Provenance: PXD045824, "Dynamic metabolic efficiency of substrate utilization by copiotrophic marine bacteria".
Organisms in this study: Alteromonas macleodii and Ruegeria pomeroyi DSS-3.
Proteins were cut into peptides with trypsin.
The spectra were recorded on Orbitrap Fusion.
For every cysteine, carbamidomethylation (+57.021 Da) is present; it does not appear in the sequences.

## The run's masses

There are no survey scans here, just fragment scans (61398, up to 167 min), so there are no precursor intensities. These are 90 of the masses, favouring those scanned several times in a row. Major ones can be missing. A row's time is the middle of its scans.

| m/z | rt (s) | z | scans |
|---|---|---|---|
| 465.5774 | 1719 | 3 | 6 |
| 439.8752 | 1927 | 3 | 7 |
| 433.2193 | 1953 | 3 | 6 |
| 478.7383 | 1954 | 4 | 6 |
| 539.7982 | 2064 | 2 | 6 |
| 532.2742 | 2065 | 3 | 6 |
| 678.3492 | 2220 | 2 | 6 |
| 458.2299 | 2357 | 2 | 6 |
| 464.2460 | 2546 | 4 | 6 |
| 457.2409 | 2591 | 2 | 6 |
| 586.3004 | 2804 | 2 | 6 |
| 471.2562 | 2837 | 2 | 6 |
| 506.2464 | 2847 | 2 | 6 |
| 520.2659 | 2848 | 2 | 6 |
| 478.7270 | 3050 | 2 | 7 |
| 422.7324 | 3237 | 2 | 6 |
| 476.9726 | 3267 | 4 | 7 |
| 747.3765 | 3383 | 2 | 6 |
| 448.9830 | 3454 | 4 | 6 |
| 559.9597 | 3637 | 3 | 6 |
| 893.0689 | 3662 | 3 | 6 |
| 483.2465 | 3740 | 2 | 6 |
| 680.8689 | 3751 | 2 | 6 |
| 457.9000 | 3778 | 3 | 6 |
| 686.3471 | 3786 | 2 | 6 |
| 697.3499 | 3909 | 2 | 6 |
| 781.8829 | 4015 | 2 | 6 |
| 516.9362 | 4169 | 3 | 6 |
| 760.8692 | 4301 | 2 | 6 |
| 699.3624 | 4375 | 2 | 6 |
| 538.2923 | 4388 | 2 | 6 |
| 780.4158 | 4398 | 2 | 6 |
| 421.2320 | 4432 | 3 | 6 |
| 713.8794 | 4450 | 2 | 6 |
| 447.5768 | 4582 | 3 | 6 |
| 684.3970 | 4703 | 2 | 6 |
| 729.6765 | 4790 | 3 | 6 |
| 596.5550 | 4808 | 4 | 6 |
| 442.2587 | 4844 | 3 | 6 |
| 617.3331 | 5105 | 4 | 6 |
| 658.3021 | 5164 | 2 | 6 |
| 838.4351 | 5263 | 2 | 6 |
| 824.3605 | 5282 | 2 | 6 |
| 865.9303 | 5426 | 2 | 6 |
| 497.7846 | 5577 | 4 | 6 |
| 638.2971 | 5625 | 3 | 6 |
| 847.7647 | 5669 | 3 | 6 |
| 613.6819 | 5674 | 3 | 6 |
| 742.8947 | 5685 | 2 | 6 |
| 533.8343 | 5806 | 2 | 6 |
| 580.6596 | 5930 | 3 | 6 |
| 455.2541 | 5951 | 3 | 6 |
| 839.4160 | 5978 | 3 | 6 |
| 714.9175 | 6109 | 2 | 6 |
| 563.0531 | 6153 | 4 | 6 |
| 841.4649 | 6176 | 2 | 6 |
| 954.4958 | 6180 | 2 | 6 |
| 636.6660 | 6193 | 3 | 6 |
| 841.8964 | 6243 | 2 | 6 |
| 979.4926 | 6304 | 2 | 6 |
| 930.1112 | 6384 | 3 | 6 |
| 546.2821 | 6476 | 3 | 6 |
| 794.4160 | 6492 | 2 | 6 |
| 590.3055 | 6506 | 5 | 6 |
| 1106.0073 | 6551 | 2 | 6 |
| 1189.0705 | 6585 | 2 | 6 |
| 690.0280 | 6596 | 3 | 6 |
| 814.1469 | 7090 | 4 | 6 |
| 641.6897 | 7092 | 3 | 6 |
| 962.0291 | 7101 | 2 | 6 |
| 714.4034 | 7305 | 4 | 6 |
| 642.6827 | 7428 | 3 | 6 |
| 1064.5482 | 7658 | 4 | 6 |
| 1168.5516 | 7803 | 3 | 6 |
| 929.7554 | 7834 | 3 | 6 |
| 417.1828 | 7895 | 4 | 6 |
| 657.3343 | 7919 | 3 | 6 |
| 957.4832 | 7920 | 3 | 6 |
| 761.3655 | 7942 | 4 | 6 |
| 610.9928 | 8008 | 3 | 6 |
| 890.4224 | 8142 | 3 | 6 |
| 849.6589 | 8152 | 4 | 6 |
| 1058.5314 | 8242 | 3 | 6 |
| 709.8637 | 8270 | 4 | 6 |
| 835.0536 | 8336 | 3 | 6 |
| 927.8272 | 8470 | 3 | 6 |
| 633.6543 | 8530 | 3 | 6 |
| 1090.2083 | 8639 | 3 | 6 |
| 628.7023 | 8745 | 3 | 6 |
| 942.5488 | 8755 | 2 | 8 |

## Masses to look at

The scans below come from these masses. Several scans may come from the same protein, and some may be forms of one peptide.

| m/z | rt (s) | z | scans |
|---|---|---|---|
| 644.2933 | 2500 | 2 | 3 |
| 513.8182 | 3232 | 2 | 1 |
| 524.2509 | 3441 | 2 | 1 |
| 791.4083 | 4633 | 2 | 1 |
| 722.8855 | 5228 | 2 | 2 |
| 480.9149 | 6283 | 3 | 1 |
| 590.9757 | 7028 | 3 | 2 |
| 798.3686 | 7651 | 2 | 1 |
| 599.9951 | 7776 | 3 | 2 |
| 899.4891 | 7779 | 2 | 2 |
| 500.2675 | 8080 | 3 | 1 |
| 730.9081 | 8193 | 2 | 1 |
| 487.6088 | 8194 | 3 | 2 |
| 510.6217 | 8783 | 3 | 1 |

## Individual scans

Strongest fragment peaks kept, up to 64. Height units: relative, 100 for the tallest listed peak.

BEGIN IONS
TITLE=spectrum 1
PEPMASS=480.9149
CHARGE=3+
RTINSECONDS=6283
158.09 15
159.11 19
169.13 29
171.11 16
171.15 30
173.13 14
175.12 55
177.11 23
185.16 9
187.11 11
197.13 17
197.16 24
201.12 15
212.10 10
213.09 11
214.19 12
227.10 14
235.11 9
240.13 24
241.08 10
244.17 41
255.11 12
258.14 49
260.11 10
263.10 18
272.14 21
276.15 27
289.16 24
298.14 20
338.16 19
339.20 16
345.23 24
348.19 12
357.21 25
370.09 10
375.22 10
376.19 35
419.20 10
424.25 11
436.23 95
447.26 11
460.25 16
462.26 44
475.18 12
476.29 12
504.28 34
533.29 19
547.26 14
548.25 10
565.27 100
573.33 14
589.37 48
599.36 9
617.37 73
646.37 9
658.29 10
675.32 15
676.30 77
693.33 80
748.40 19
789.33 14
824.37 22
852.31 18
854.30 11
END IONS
Best candidate: KLDFLMQEFNR, very high, 99%
Peak assignments:
m/z 158.09: y1-NH3
m/z 175.12: y1
m/z 214.19: a2
m/z 235.11: int DF-CO
m/z 260.11: int MQ
m/z 263.10: int DF
m/z 272.14: y2-NH3
m/z 289.16: y2
m/z 338.16: y5-H2O^2+
m/z 339.20: b3-H2O
m/z 357.21: b3
m/z 376.19: int LDF
m/z 419.20: y3-NH3
m/z 436.23: y3
m/z 476.29: a4
m/z 504.28: b4
m/z 547.26: y4-H2O
m/z 565.27: y4
m/z 589.37: a5
m/z 599.36: b5-H2O
m/z 617.37: b5
m/z 675.32: y5-H2O
m/z 676.30: y5-NH3
m/z 693.33: y5
m/z 748.40: b6
m/z 824.37: y6

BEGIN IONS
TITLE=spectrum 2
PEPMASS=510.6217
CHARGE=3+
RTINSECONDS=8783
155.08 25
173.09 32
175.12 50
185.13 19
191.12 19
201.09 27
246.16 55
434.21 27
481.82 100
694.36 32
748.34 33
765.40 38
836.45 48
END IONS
Best candidate: AELGPLIAAFLQMR, high, 90%
Peak assignments:
m/z 155.08: int GP
m/z 173.09: a2
m/z 175.12: y1
m/z 201.09: b2
m/z 434.21: y3
m/z 694.36: y5
m/z 765.40: y6
m/z 836.45: y7

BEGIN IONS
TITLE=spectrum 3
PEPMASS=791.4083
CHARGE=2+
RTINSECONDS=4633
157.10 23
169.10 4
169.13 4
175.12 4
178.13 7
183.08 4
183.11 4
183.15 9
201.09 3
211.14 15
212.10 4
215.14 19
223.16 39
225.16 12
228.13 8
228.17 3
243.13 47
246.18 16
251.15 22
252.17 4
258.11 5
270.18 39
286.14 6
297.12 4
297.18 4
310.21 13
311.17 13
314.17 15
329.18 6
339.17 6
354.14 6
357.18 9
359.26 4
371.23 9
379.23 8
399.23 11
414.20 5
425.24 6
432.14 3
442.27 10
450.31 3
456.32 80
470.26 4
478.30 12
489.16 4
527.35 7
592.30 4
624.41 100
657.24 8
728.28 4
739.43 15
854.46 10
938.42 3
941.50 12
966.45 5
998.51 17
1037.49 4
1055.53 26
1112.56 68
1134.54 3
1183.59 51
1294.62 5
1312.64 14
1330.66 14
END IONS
Best candidate: GVLEAGGGSDDPAPLVK, very high, 99%
Peak assignments:
m/z 157.10: b2
m/z 169.10: int PA
m/z 183.08: int EA-H2O
m/z 183.15: int PL-CO
m/z 201.09: int EA
m/z 211.14: int PL
m/z 215.14: int LE-CO
m/z 228.17: y2-H2O
m/z 243.13: int LE
m/z 246.18: y2
m/z 252.17: b3-H2O
m/z 258.11: int EAG
m/z 270.18: b3
m/z 310.21: int PLV
m/z 314.17: int LEA
m/z 359.26: y3
m/z 371.23: a4
m/z 379.23: int PAPL
m/z 399.23: b4
m/z 442.27: a5
m/z 456.32: y4
m/z 470.26: b5
m/z 478.30: int PAPLV
m/z 527.35: y5
m/z 592.30: y13^2+
m/z 624.41: y6
m/z 739.43: y7
m/z 854.46: y8
m/z 941.50: y9
m/z 998.51: y10
m/z 1055.53: y11
m/z 1112.56: y12
m/z 1183.59: y13
m/z 1294.62: y14-H2O
m/z 1312.64: y14

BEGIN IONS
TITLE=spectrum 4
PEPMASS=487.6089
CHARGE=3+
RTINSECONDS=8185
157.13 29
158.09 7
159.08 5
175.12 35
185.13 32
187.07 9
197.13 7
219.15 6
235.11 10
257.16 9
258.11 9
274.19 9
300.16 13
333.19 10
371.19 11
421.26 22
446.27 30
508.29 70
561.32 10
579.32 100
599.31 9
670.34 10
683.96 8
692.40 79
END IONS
Best candidate: LAGEIDAVLASFVR, very high, 99%
Peak assignments:
m/z 157.13: a2
m/z 158.09: y1-NH3
m/z 159.08: int AS
m/z 175.12: y1
m/z 185.13: b2
m/z 187.07: int GE
m/z 235.11: int SF
m/z 257.16: y2-NH3
m/z 258.11: int AGE
m/z 274.19: y2
m/z 300.16: int GEI
m/z 371.19: b4
m/z 421.26: y3
m/z 508.29: y4
m/z 561.32: y5-H2O
m/z 579.32: y5
m/z 599.31: b6
m/z 670.34: b7
m/z 692.40: y6

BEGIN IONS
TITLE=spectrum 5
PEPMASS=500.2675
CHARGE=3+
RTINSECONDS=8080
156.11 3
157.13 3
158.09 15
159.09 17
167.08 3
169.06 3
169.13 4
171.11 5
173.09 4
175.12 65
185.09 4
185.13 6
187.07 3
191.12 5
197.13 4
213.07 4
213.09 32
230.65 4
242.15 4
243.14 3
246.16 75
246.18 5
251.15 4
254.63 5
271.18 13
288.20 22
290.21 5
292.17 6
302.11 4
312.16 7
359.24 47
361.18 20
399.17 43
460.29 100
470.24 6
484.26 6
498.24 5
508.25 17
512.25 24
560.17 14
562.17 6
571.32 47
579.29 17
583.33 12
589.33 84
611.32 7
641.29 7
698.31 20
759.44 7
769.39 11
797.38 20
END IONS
Best candidate: VPDWLEGLETAIR, very high, 99%
Peak assignments:
m/z 157.13: int AI-CO
m/z 158.09: y1-NH3
m/z 159.09: immonium W
m/z 169.06: int EG-H2O
m/z 169.13: a2
m/z 171.11: int GL
m/z 173.09: int TA
m/z 175.12: y1
m/z 185.09: int PD-CO
m/z 185.13: int AI
m/z 187.07: int EG
m/z 197.13: b2
m/z 213.09: int PD
m/z 230.65: y4^2+
m/z 243.14: int LE
m/z 271.18: y2-NH3
m/z 288.20: y2
m/z 302.11: int DW
m/z 312.16: b3
m/z 359.24: y3
m/z 399.17: int PDW
m/z 460.29: y4
m/z 470.24: a4
m/z 498.24: b4
m/z 512.25: int PDWL
m/z 571.32: y5-H2O
m/z 583.33: a5
m/z 589.33: y5
m/z 611.32: b5
m/z 641.29: int PDWLE
m/z 698.31: int PDWLEG
m/z 759.44: y7
m/z 769.39: a7
m/z 797.38: b7

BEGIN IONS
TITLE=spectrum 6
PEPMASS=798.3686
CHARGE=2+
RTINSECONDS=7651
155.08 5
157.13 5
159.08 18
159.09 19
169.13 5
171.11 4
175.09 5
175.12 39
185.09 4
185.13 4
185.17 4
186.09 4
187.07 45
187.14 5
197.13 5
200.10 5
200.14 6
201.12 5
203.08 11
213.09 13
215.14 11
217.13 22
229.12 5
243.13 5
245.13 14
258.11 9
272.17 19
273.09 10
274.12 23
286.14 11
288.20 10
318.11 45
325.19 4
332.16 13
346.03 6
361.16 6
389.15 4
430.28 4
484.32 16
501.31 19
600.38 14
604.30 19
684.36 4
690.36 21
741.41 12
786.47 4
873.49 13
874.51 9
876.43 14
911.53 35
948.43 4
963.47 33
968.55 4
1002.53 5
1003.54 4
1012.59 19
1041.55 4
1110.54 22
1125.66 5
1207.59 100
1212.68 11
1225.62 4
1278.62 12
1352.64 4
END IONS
Best candidate: GEMAPFSWSWELR, very high, 99%
Peak assignments:
m/z 159.08: a2
m/z 159.09: immonium W
m/z 175.09: int MA-CO
m/z 175.12: y1
m/z 187.07: b2
m/z 203.08: int MA
m/z 215.14: int EL-CO
m/z 217.13: int PF-CO
m/z 243.13: int EL
m/z 245.13: int PF
m/z 274.12: int SW
m/z 288.20: y2
m/z 318.11: b3
m/z 332.16: int PFS
m/z 361.16: a4
m/z 389.15: b4
m/z 604.30: y9^2+
m/z 690.36: y5
m/z 876.43: y6
m/z 963.47: y7
m/z 1110.54: y8
m/z 1207.59: y9
m/z 1278.62: y10

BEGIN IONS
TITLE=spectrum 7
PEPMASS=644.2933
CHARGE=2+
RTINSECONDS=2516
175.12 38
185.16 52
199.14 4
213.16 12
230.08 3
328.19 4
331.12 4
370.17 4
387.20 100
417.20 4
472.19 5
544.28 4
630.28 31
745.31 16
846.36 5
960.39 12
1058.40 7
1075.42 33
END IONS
Best candidate: VLDNTDGADPDR, very high, 99%
Peak assignments:
m/z 175.12: y1
m/z 185.16: a2
m/z 213.16: b2
m/z 230.08: int DN
m/z 328.19: b3
m/z 370.17: y3-NH3
m/z 387.20: y3
m/z 472.19: y9-NH3^2+
m/z 630.28: y6
m/z 745.31: y7
m/z 846.36: y8
m/z 960.39: y9
m/z 1058.40: y10-NH3
m/z 1075.42: y10

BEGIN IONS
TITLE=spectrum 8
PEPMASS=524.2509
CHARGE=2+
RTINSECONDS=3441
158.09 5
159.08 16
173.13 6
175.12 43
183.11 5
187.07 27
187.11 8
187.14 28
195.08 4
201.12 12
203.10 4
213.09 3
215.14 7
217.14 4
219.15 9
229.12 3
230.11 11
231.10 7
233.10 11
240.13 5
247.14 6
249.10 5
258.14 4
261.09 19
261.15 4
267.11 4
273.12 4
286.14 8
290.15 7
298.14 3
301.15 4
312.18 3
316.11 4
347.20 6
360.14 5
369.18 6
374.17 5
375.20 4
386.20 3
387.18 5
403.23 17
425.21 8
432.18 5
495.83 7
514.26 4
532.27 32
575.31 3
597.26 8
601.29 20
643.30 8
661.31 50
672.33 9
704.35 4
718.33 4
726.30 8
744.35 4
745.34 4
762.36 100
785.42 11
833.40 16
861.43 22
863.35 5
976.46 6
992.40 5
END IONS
Best candidate: ADVTEELDR, very high, 99%
Peak assignments:
m/z 158.09: y1-NH3
m/z 159.08: a2
m/z 173.13: int VT-CO
m/z 175.12: y1
m/z 183.11: int VT-H2O
m/z 187.07: b2
m/z 201.12: int VT
m/z 203.10: int TE-CO
m/z 213.09: int TE-H2O
m/z 229.12: int LD
m/z 231.10: int TE
m/z 258.14: a3
m/z 273.12: y2-NH3
m/z 286.14: b3
m/z 290.15: y2
m/z 360.14: int TEE
m/z 369.18: b4-H2O
m/z 386.20: y3-NH3
m/z 387.18: b4
m/z 403.23: y3
m/z 514.26: y4-H2O
m/z 532.27: y4
m/z 643.30: y5-H2O
m/z 661.31: y5
m/z 744.35: y6-H2O
m/z 745.34: y6-NH3
m/z 762.36: y6
m/z 861.43: y7
m/z 976.46: y8
Likely also present: MELAPEAER, charge 2, m/z 523.25; its peaks: b2 261.09, b3 374.17, y5 601.29, y6 672.33, y7 785.42

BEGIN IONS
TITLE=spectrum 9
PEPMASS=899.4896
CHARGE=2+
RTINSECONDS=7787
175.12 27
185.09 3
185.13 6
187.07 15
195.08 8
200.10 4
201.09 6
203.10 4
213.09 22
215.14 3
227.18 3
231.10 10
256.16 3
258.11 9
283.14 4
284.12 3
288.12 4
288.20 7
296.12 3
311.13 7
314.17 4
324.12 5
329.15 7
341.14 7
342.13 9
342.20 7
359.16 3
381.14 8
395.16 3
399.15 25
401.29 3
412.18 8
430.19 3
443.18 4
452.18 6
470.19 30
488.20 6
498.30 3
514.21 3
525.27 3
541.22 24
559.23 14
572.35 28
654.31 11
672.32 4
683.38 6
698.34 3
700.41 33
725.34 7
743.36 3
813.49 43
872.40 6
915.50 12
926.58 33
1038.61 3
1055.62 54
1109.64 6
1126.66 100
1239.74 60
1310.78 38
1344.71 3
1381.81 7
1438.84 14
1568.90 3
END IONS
Best candidate: ETEGAALAEILQGNLIR, very high, 99%
Peak assignments:
m/z 175.12: y1
m/z 185.13: int AL
m/z 187.07: int EG
m/z 200.10: int GAA
m/z 201.09: int AE
m/z 203.10: a2
m/z 213.09: b2-H2O
m/z 227.18: int IL
m/z 231.10: b2
m/z 256.16: int AAL
m/z 258.11: int EGA
m/z 288.12: int TEG
m/z 288.20: y2
m/z 314.17: int LAE
m/z 329.15: int EGAA
m/z 342.13: b3-H2O
m/z 359.16: int TEGA
m/z 399.15: b4-H2O
m/z 401.29: y3
m/z 470.19: b5-H2O
m/z 488.20: b5
m/z 498.30: y4-NH3
m/z 541.22: b6-H2O
m/z 559.23: b6
m/z 572.35: y5
m/z 654.31: b7-H2O
m/z 672.32: b7
m/z 683.38: y6-NH3
m/z 700.41: y6
m/z 725.34: b8-H2O
m/z 743.36: b8
m/z 813.49: y7
m/z 872.40: b9
m/z 926.58: y8
m/z 1055.62: y9
m/z 1109.64: y10-NH3
m/z 1126.66: y10
m/z 1239.74: y11
m/z 1310.78: y12
m/z 1381.81: y13
m/z 1438.84: y14

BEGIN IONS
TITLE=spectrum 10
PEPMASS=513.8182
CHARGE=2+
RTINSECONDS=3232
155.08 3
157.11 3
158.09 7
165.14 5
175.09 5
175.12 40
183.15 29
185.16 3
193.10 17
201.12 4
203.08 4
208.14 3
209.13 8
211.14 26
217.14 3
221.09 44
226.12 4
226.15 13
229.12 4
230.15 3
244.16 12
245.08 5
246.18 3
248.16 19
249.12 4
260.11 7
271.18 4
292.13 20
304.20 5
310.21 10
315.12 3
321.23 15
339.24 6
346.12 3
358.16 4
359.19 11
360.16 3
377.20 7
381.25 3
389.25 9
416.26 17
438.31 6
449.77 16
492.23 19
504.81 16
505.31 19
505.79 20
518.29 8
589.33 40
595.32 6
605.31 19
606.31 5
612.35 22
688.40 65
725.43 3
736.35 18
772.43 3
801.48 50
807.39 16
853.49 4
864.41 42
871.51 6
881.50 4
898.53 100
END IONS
Best candidate: KPLVAETLR, very high, 99%
Peak assignments:
m/z 157.11: y1-H2O
m/z 158.09: y1-NH3
m/z 175.12: y1
m/z 208.14: b2-H2O
m/z 209.13: b2-NH3
m/z 211.14: b4-NH3^2+
m/z 226.15: b2
m/z 271.18: y2-NH3
m/z 310.21: int PLV
m/z 321.23: b3-H2O
m/z 339.24: b3
m/z 381.25: int PLVA
m/z 389.25: y3
m/z 438.31: b4
m/z 449.77: y8^2+
m/z 504.81: prec-H2O^2+
m/z 505.31: prec-NH3^2+
m/z 518.29: y4
m/z 589.33: y5
m/z 688.40: y6
m/z 801.48: y7
m/z 881.50: y8-NH3
m/z 898.53: y8
Likely also present: YGAMIDETK, charge 2, m/z 514.24; its peaks: b2 221.09, y2 248.16, b3 292.13, y3 377.20, y4 492.23, y5 605.31, y6 736.35, y7 807.39, y8 864.41

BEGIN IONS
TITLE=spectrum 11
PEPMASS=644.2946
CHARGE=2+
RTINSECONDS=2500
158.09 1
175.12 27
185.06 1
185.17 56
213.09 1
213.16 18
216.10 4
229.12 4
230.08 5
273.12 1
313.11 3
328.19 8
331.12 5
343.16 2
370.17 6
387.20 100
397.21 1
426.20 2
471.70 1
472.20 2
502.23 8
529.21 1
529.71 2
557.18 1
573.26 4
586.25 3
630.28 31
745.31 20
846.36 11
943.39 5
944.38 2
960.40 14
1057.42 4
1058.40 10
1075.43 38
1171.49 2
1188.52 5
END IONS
The same precursor as scan 7 and at about the same time. Shared peaks include that scan's b3, y1, y3, y6, y7, y8, y9 and y10.
Best candidate: VLDNTDGADPDR, very high, 99%
Peak assignments:
m/z 158.09: y1-NH3
m/z 175.12: y1
m/z 185.17: a2
m/z 213.09: int DP
m/z 213.16: b2
m/z 216.10: int NT
m/z 229.12: int LD
m/z 230.08: int DN
m/z 273.12: y2-NH3
m/z 313.11: int DNT-H2O
m/z 328.19: b3
m/z 331.12: int DNT
m/z 343.16: int LDN
m/z 370.17: y3-NH3
m/z 387.20: y3
m/z 471.70: y9-H2O^2+
m/z 472.20: y9-NH3^2+
m/z 502.23: y4
m/z 529.21: y10-H2O^2+
m/z 529.71: y10-NH3^2+
m/z 573.26: y5
m/z 586.25: y11-NH3^2+
m/z 630.28: y6
m/z 745.31: y7
m/z 846.36: y8
m/z 960.40: y9
m/z 1057.42: y10-H2O
m/z 1058.40: y10-NH3
m/z 1075.43: y10
m/z 1171.49: y11-NH3
m/z 1188.52: y11

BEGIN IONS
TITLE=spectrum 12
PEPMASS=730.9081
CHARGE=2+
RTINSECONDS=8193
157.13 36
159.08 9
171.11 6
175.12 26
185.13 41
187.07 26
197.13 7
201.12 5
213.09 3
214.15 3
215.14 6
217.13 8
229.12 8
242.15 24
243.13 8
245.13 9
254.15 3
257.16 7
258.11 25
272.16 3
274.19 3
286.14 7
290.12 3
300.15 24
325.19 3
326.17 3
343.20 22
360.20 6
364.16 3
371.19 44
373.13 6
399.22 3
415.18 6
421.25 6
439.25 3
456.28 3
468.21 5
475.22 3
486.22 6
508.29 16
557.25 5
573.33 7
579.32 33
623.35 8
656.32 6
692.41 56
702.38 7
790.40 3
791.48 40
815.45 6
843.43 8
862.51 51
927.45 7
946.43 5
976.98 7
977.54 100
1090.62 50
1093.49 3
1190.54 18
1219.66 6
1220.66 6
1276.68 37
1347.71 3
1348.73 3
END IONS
The same neutral mass as scan 4, at another charge and at about the same time. The peaks in common include scan 4's b2, b4, y1, y2, y3, y4, y5 and y6.
Best candidate: LAGEIDAVLASFVR, very high, 99%
Peak assignments:
m/z 157.13: a2
m/z 159.08: int AS
m/z 171.11: int AV
m/z 175.12: y1
m/z 185.13: b2
m/z 187.07: int GE
m/z 201.12: int ID-CO
m/z 214.15: a3
m/z 215.14: int EI-CO
m/z 229.12: int ID
m/z 242.15: b3
m/z 243.13: int EI
m/z 254.15: int LAS-H2O
m/z 257.16: y2-NH3
m/z 258.11: int AGE
m/z 272.16: int LAS
m/z 274.19: y2
m/z 286.14: int DAV
m/z 300.15: int GEI
m/z 343.20: a4
m/z 371.19: b4
m/z 399.22: int IDAV
m/z 415.18: int GEID
m/z 421.25: y3
m/z 508.29: y4
m/z 579.32: y5
m/z 692.41: y6
m/z 791.48: y7
m/z 862.51: y8
m/z 977.54: y9
m/z 1090.62: y10
m/z 1219.66: y11
m/z 1220.66: y11 M+1
m/z 1276.68: y12

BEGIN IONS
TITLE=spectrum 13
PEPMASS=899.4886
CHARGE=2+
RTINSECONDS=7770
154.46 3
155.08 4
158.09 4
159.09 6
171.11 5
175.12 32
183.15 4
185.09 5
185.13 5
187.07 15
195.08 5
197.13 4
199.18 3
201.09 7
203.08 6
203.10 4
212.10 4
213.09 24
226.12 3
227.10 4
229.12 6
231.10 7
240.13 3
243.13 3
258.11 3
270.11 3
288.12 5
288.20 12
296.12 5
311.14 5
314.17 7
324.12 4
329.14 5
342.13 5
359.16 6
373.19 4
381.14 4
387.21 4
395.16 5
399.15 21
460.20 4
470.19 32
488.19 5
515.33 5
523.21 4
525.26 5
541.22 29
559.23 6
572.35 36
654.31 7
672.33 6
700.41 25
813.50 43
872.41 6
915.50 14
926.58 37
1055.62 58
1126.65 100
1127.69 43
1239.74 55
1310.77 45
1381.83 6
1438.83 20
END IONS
The same precursor as scan 9 and at about the same time. Recurring here: scan 9's y7, y8, y9, y10, y11, y12, y13 and y14.
Best candidate: ETEGAALAEILQGNLIR, very high, 99%
Peak assignments:
m/z 158.09: y1-NH3
m/z 175.12: y1
m/z 185.13: int AL
m/z 187.07: int EG
m/z 201.09: int AE
m/z 203.10: a2
m/z 213.09: b2-H2O
m/z 231.10: b2
m/z 243.13: int EI
m/z 258.11: int EGA
m/z 270.11: int TEG-H2O
m/z 288.12: int TEG
m/z 288.20: y2
m/z 314.17: int LAE
m/z 329.14: int EGAA
m/z 342.13: b3-H2O
m/z 359.16: int TEGA
m/z 399.15: b4-H2O
m/z 460.20: a5
m/z 470.19: b5-H2O
m/z 488.19: b5
m/z 515.33: y4
m/z 541.22: b6-H2O
m/z 559.23: b6
m/z 572.35: y5
m/z 654.31: b7-H2O
m/z 672.33: b7
m/z 700.41: y6
m/z 813.50: y7
m/z 872.41: b9
m/z 926.58: y8
m/z 1055.62: y9
m/z 1126.65: y10
m/z 1239.74: y11
m/z 1310.77: y12
m/z 1381.83: y13
m/z 1438.83: y14

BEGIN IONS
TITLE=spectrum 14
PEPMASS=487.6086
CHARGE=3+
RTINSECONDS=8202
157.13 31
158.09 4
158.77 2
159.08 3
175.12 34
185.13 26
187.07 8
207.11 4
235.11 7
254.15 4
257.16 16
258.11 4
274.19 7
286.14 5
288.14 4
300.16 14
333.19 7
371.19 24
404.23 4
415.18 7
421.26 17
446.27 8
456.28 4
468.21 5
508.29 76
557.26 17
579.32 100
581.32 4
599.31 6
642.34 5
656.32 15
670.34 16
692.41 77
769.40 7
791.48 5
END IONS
The same precursor as scan 4 and at about the same time. Shared peaks include scan 4's b4, b7, y1, y2, y3, y4, y5 and y6.
Best candidate: LAGEIDAVLASFVR, very high, 99%
Peak assignments:
m/z 157.13: a2
m/z 158.09: y1-NH3
m/z 159.08: int AS
m/z 175.12: y1
m/z 185.13: b2
m/z 187.07: int GE
m/z 207.11: int SF-CO
m/z 235.11: int SF
m/z 257.16: y2-NH3
m/z 258.11: int AGE
m/z 274.19: y2
m/z 286.14: int DAV
m/z 300.16: int GEI
m/z 371.19: b4
m/z 404.23: y3-NH3
m/z 415.18: int GEID
m/z 421.26: y3
m/z 508.29: y4
m/z 579.32: y5
m/z 642.34: a7
m/z 670.34: b7
m/z 692.41: y6
m/z 769.40: b8
m/z 791.48: y7

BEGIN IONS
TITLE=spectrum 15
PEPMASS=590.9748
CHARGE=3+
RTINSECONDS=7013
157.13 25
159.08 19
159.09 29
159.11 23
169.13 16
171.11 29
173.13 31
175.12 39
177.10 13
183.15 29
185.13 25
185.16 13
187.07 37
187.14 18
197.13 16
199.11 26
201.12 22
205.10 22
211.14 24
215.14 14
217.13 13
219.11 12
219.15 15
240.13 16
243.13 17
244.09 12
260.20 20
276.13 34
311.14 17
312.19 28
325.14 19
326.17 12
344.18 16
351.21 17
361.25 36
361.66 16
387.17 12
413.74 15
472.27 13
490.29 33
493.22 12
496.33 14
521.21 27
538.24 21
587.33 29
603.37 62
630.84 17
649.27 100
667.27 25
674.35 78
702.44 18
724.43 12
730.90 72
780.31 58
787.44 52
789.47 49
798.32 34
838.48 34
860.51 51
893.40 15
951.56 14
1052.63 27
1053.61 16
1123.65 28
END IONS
Best candidate: ESNAHQMIASVIETLK, very high, 99%
Peak assignments:
m/z 260.20: y2
m/z 325.14: b6-H2O^2+
m/z 326.17: int IET-H2O
m/z 344.18: int IET
m/z 361.25: y3
m/z 472.27: y4-H2O
m/z 490.29: y4
m/z 521.21: b5-H2O
m/z 603.37: y5
m/z 649.27: b6-H2O
m/z 667.27: b6
m/z 702.44: y6
m/z 780.31: b7-H2O
m/z 789.47: y7
m/z 798.32: b7
m/z 860.51: y8
m/z 893.40: b8-H2O
Likely also present: AGEGFALATINLDHLVK, charge 3, m/z 590.33; its peaks: y4 496.33, y6 724.43, y7 838.48, y8 951.56, y10 1123.65

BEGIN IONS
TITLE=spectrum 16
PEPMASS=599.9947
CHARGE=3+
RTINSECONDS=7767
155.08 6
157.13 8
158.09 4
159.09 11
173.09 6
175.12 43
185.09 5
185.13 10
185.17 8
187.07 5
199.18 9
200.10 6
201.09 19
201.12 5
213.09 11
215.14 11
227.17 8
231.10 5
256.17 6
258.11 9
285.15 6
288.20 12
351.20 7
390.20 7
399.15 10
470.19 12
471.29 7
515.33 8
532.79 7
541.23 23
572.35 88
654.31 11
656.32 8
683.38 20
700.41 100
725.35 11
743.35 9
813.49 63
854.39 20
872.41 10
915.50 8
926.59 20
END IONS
Same neutral mass as scan 13, in a different charge state and at about the same time. The peaks in common include that scan's b2, b9, y1, y2, y4, y5, y6 and y7.
Best candidate: ETEGAALAEILQGNLIR, very high, 99%
Peak assignments:
m/z 157.13: int AL-CO
m/z 158.09: y1-NH3
m/z 173.09: int AE-CO
m/z 175.12: y1
m/z 185.13: int AL
m/z 187.07: int EG
m/z 199.18: int IL-CO
m/z 200.10: int GAA
m/z 201.09: int AE
m/z 213.09: b2-H2O
m/z 227.17: int IL
m/z 231.10: b2
m/z 256.17: int AAL
m/z 258.11: int EGA
m/z 285.15: int GNL
m/z 288.20: y2
m/z 399.15: b4-H2O
m/z 470.19: b5-H2O
m/z 515.33: y4
m/z 541.23: b6-H2O
m/z 572.35: y5
m/z 654.31: b7-H2O
m/z 683.38: y6-NH3
m/z 700.41: y6
m/z 725.35: b8-H2O
m/z 743.35: b8
m/z 813.49: y7
m/z 854.39: b9-H2O
m/z 872.41: b9

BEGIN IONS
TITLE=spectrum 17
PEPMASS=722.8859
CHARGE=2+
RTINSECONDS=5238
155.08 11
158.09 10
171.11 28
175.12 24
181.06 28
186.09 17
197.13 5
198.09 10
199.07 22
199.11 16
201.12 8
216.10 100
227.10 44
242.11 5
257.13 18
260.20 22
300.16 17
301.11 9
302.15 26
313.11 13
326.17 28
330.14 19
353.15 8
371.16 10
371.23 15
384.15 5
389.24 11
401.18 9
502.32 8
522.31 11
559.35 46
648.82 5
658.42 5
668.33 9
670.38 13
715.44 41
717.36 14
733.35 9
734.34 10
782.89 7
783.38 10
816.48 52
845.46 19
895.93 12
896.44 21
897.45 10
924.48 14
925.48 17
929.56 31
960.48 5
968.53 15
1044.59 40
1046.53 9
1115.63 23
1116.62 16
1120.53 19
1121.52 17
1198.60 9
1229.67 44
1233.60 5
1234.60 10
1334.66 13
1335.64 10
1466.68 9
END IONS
Best candidate: SQNADLTGVGLELK, very high, 99%
Peak assignments:
m/z 158.09: int NA-CO
m/z 186.09: int NA
m/z 198.09: b2-H2O
m/z 199.07: b2-NH3
m/z 216.10: b2
m/z 260.20: y2
m/z 300.16: int ADL
m/z 301.11: int NAD
m/z 302.15: a3
m/z 313.11: b3-NH3
m/z 330.14: b3
m/z 371.23: y3-H2O
m/z 384.15: b4-NH3
m/z 389.24: y3
m/z 401.18: b4
m/z 502.32: y4
m/z 559.35: y5
m/z 658.42: y6
m/z 715.44: y7
m/z 816.48: y8
m/z 929.56: y9
m/z 1044.59: y10
m/z 1115.63: y11
m/z 1229.67: y12
Likely also present: GLMAPEVMTLCDKGNTQAAR, charge 3, m/z 721.68; its peaks: b2 171.11, y1 175.12, y7 717.36, y8 845.46, y9 960.48, y11 1233.60

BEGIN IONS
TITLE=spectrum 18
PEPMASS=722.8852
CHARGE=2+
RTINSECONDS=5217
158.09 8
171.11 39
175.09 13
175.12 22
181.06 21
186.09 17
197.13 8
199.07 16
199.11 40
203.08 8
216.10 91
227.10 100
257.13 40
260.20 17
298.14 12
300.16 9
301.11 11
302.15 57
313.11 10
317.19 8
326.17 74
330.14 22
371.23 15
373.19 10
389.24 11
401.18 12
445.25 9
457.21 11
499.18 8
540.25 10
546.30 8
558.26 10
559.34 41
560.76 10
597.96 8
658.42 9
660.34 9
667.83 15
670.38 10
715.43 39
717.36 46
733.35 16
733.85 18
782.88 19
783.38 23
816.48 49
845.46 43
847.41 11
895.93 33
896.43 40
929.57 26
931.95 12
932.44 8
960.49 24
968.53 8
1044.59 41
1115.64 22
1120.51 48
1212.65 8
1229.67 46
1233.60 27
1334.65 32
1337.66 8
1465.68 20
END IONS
The same precursor as scan 17 and at about the same time. Shared peaks include scan 17's y5, y6, y7, y8, y9, y10, y11 and y12.
Best candidate: SQNADLTGVGLELK, very high, 99%
Peak assignments:
m/z 199.07: b2-NH3
m/z 216.10: b2
m/z 260.20: y2
m/z 300.16: int ADL
m/z 301.11: int NAD
m/z 313.11: b3-NH3
m/z 330.14: b3
m/z 371.23: y3-H2O
m/z 389.24: y3
m/z 401.18: b4
m/z 499.18: b5-NH3
m/z 559.34: y5
m/z 658.42: y6
m/z 715.43: y7
m/z 816.48: y8
m/z 929.57: y9
m/z 1044.59: y10
m/z 1115.64: y11
m/z 1212.65: y12-NH3
m/z 1229.67: y12
Likely also present: GLMAPEVMTLCDKGNTQAAR, charge 3, m/z 721.68; its peaks: b2 171.11, y1 175.12, b3 302.15, y3 317.19, b4 373.19, y4 445.25, y5 546.30, y6 660.34, y7 717.36, y8 845.46, y9 960.49, y10 1120.51, y11 1233.60, y12 1334.65, y13 1465.68

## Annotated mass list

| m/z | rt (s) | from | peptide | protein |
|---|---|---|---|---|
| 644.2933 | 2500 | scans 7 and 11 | VLDNTDGADPDR | YicC family protein (Q5LS26) |
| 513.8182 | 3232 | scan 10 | KPLVAETLR | YicC family protein (Q5LS26) |
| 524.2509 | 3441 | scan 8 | ADVTEELDR | YicC family protein (Q5LS26) |
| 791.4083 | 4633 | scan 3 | GVLEAGGGSDDPAPLVK | YicC family protein (Q5LS26) |
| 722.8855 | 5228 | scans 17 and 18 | SQNADLTGVGLELK | YicC family protein (Q5LS26) |
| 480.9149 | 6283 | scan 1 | KLDFLMQEFNR | YicC family protein (Q5LS26) |
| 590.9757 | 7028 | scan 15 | ESNAHQMIASVIETLK | Membrane protein (Q5LUD5) |
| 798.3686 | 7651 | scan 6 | GEMAPFSWSWELR | YicC family protein (Q5LS26) |
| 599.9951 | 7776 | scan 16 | ETEGAALAEILQGNLIR | YicC family protein (Q5LS26) |
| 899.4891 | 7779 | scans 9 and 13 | ETEGAALAEILQGNLIR | YicC family protein (Q5LS26) |
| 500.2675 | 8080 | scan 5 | VPDWLEGLETAIR | YicC family protein (Q5LS26) |
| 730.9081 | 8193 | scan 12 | LAGEIDAVLASFVR | Membrane protein (Q5LUD5) |
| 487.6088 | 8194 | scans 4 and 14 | LAGEIDAVLASFVR | Membrane protein (Q5LUD5) |
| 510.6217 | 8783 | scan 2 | AELGPLIAAFLQMR | YicC family protein (Q5LS26) |

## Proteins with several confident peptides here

- Scans 1, 2, 3, 5, 6, 7, 8, 9, 10, 11, 13, 16, 17 and 18: 10 peptides of YicC family protein (SPO1944, Q5LS26). These scans cover residues 13-25, 38-50, 118-134, 138-168, 184-192, 198-209, 221-229, 250-260 and 269-282 of its 296 residues.
- Scans 4, 12, 14 and 15: 2 peptides of Membrane protein (SPO1119, Q5LUD5). These scans cover residues 116-131 and 191-204 of its 355 residues.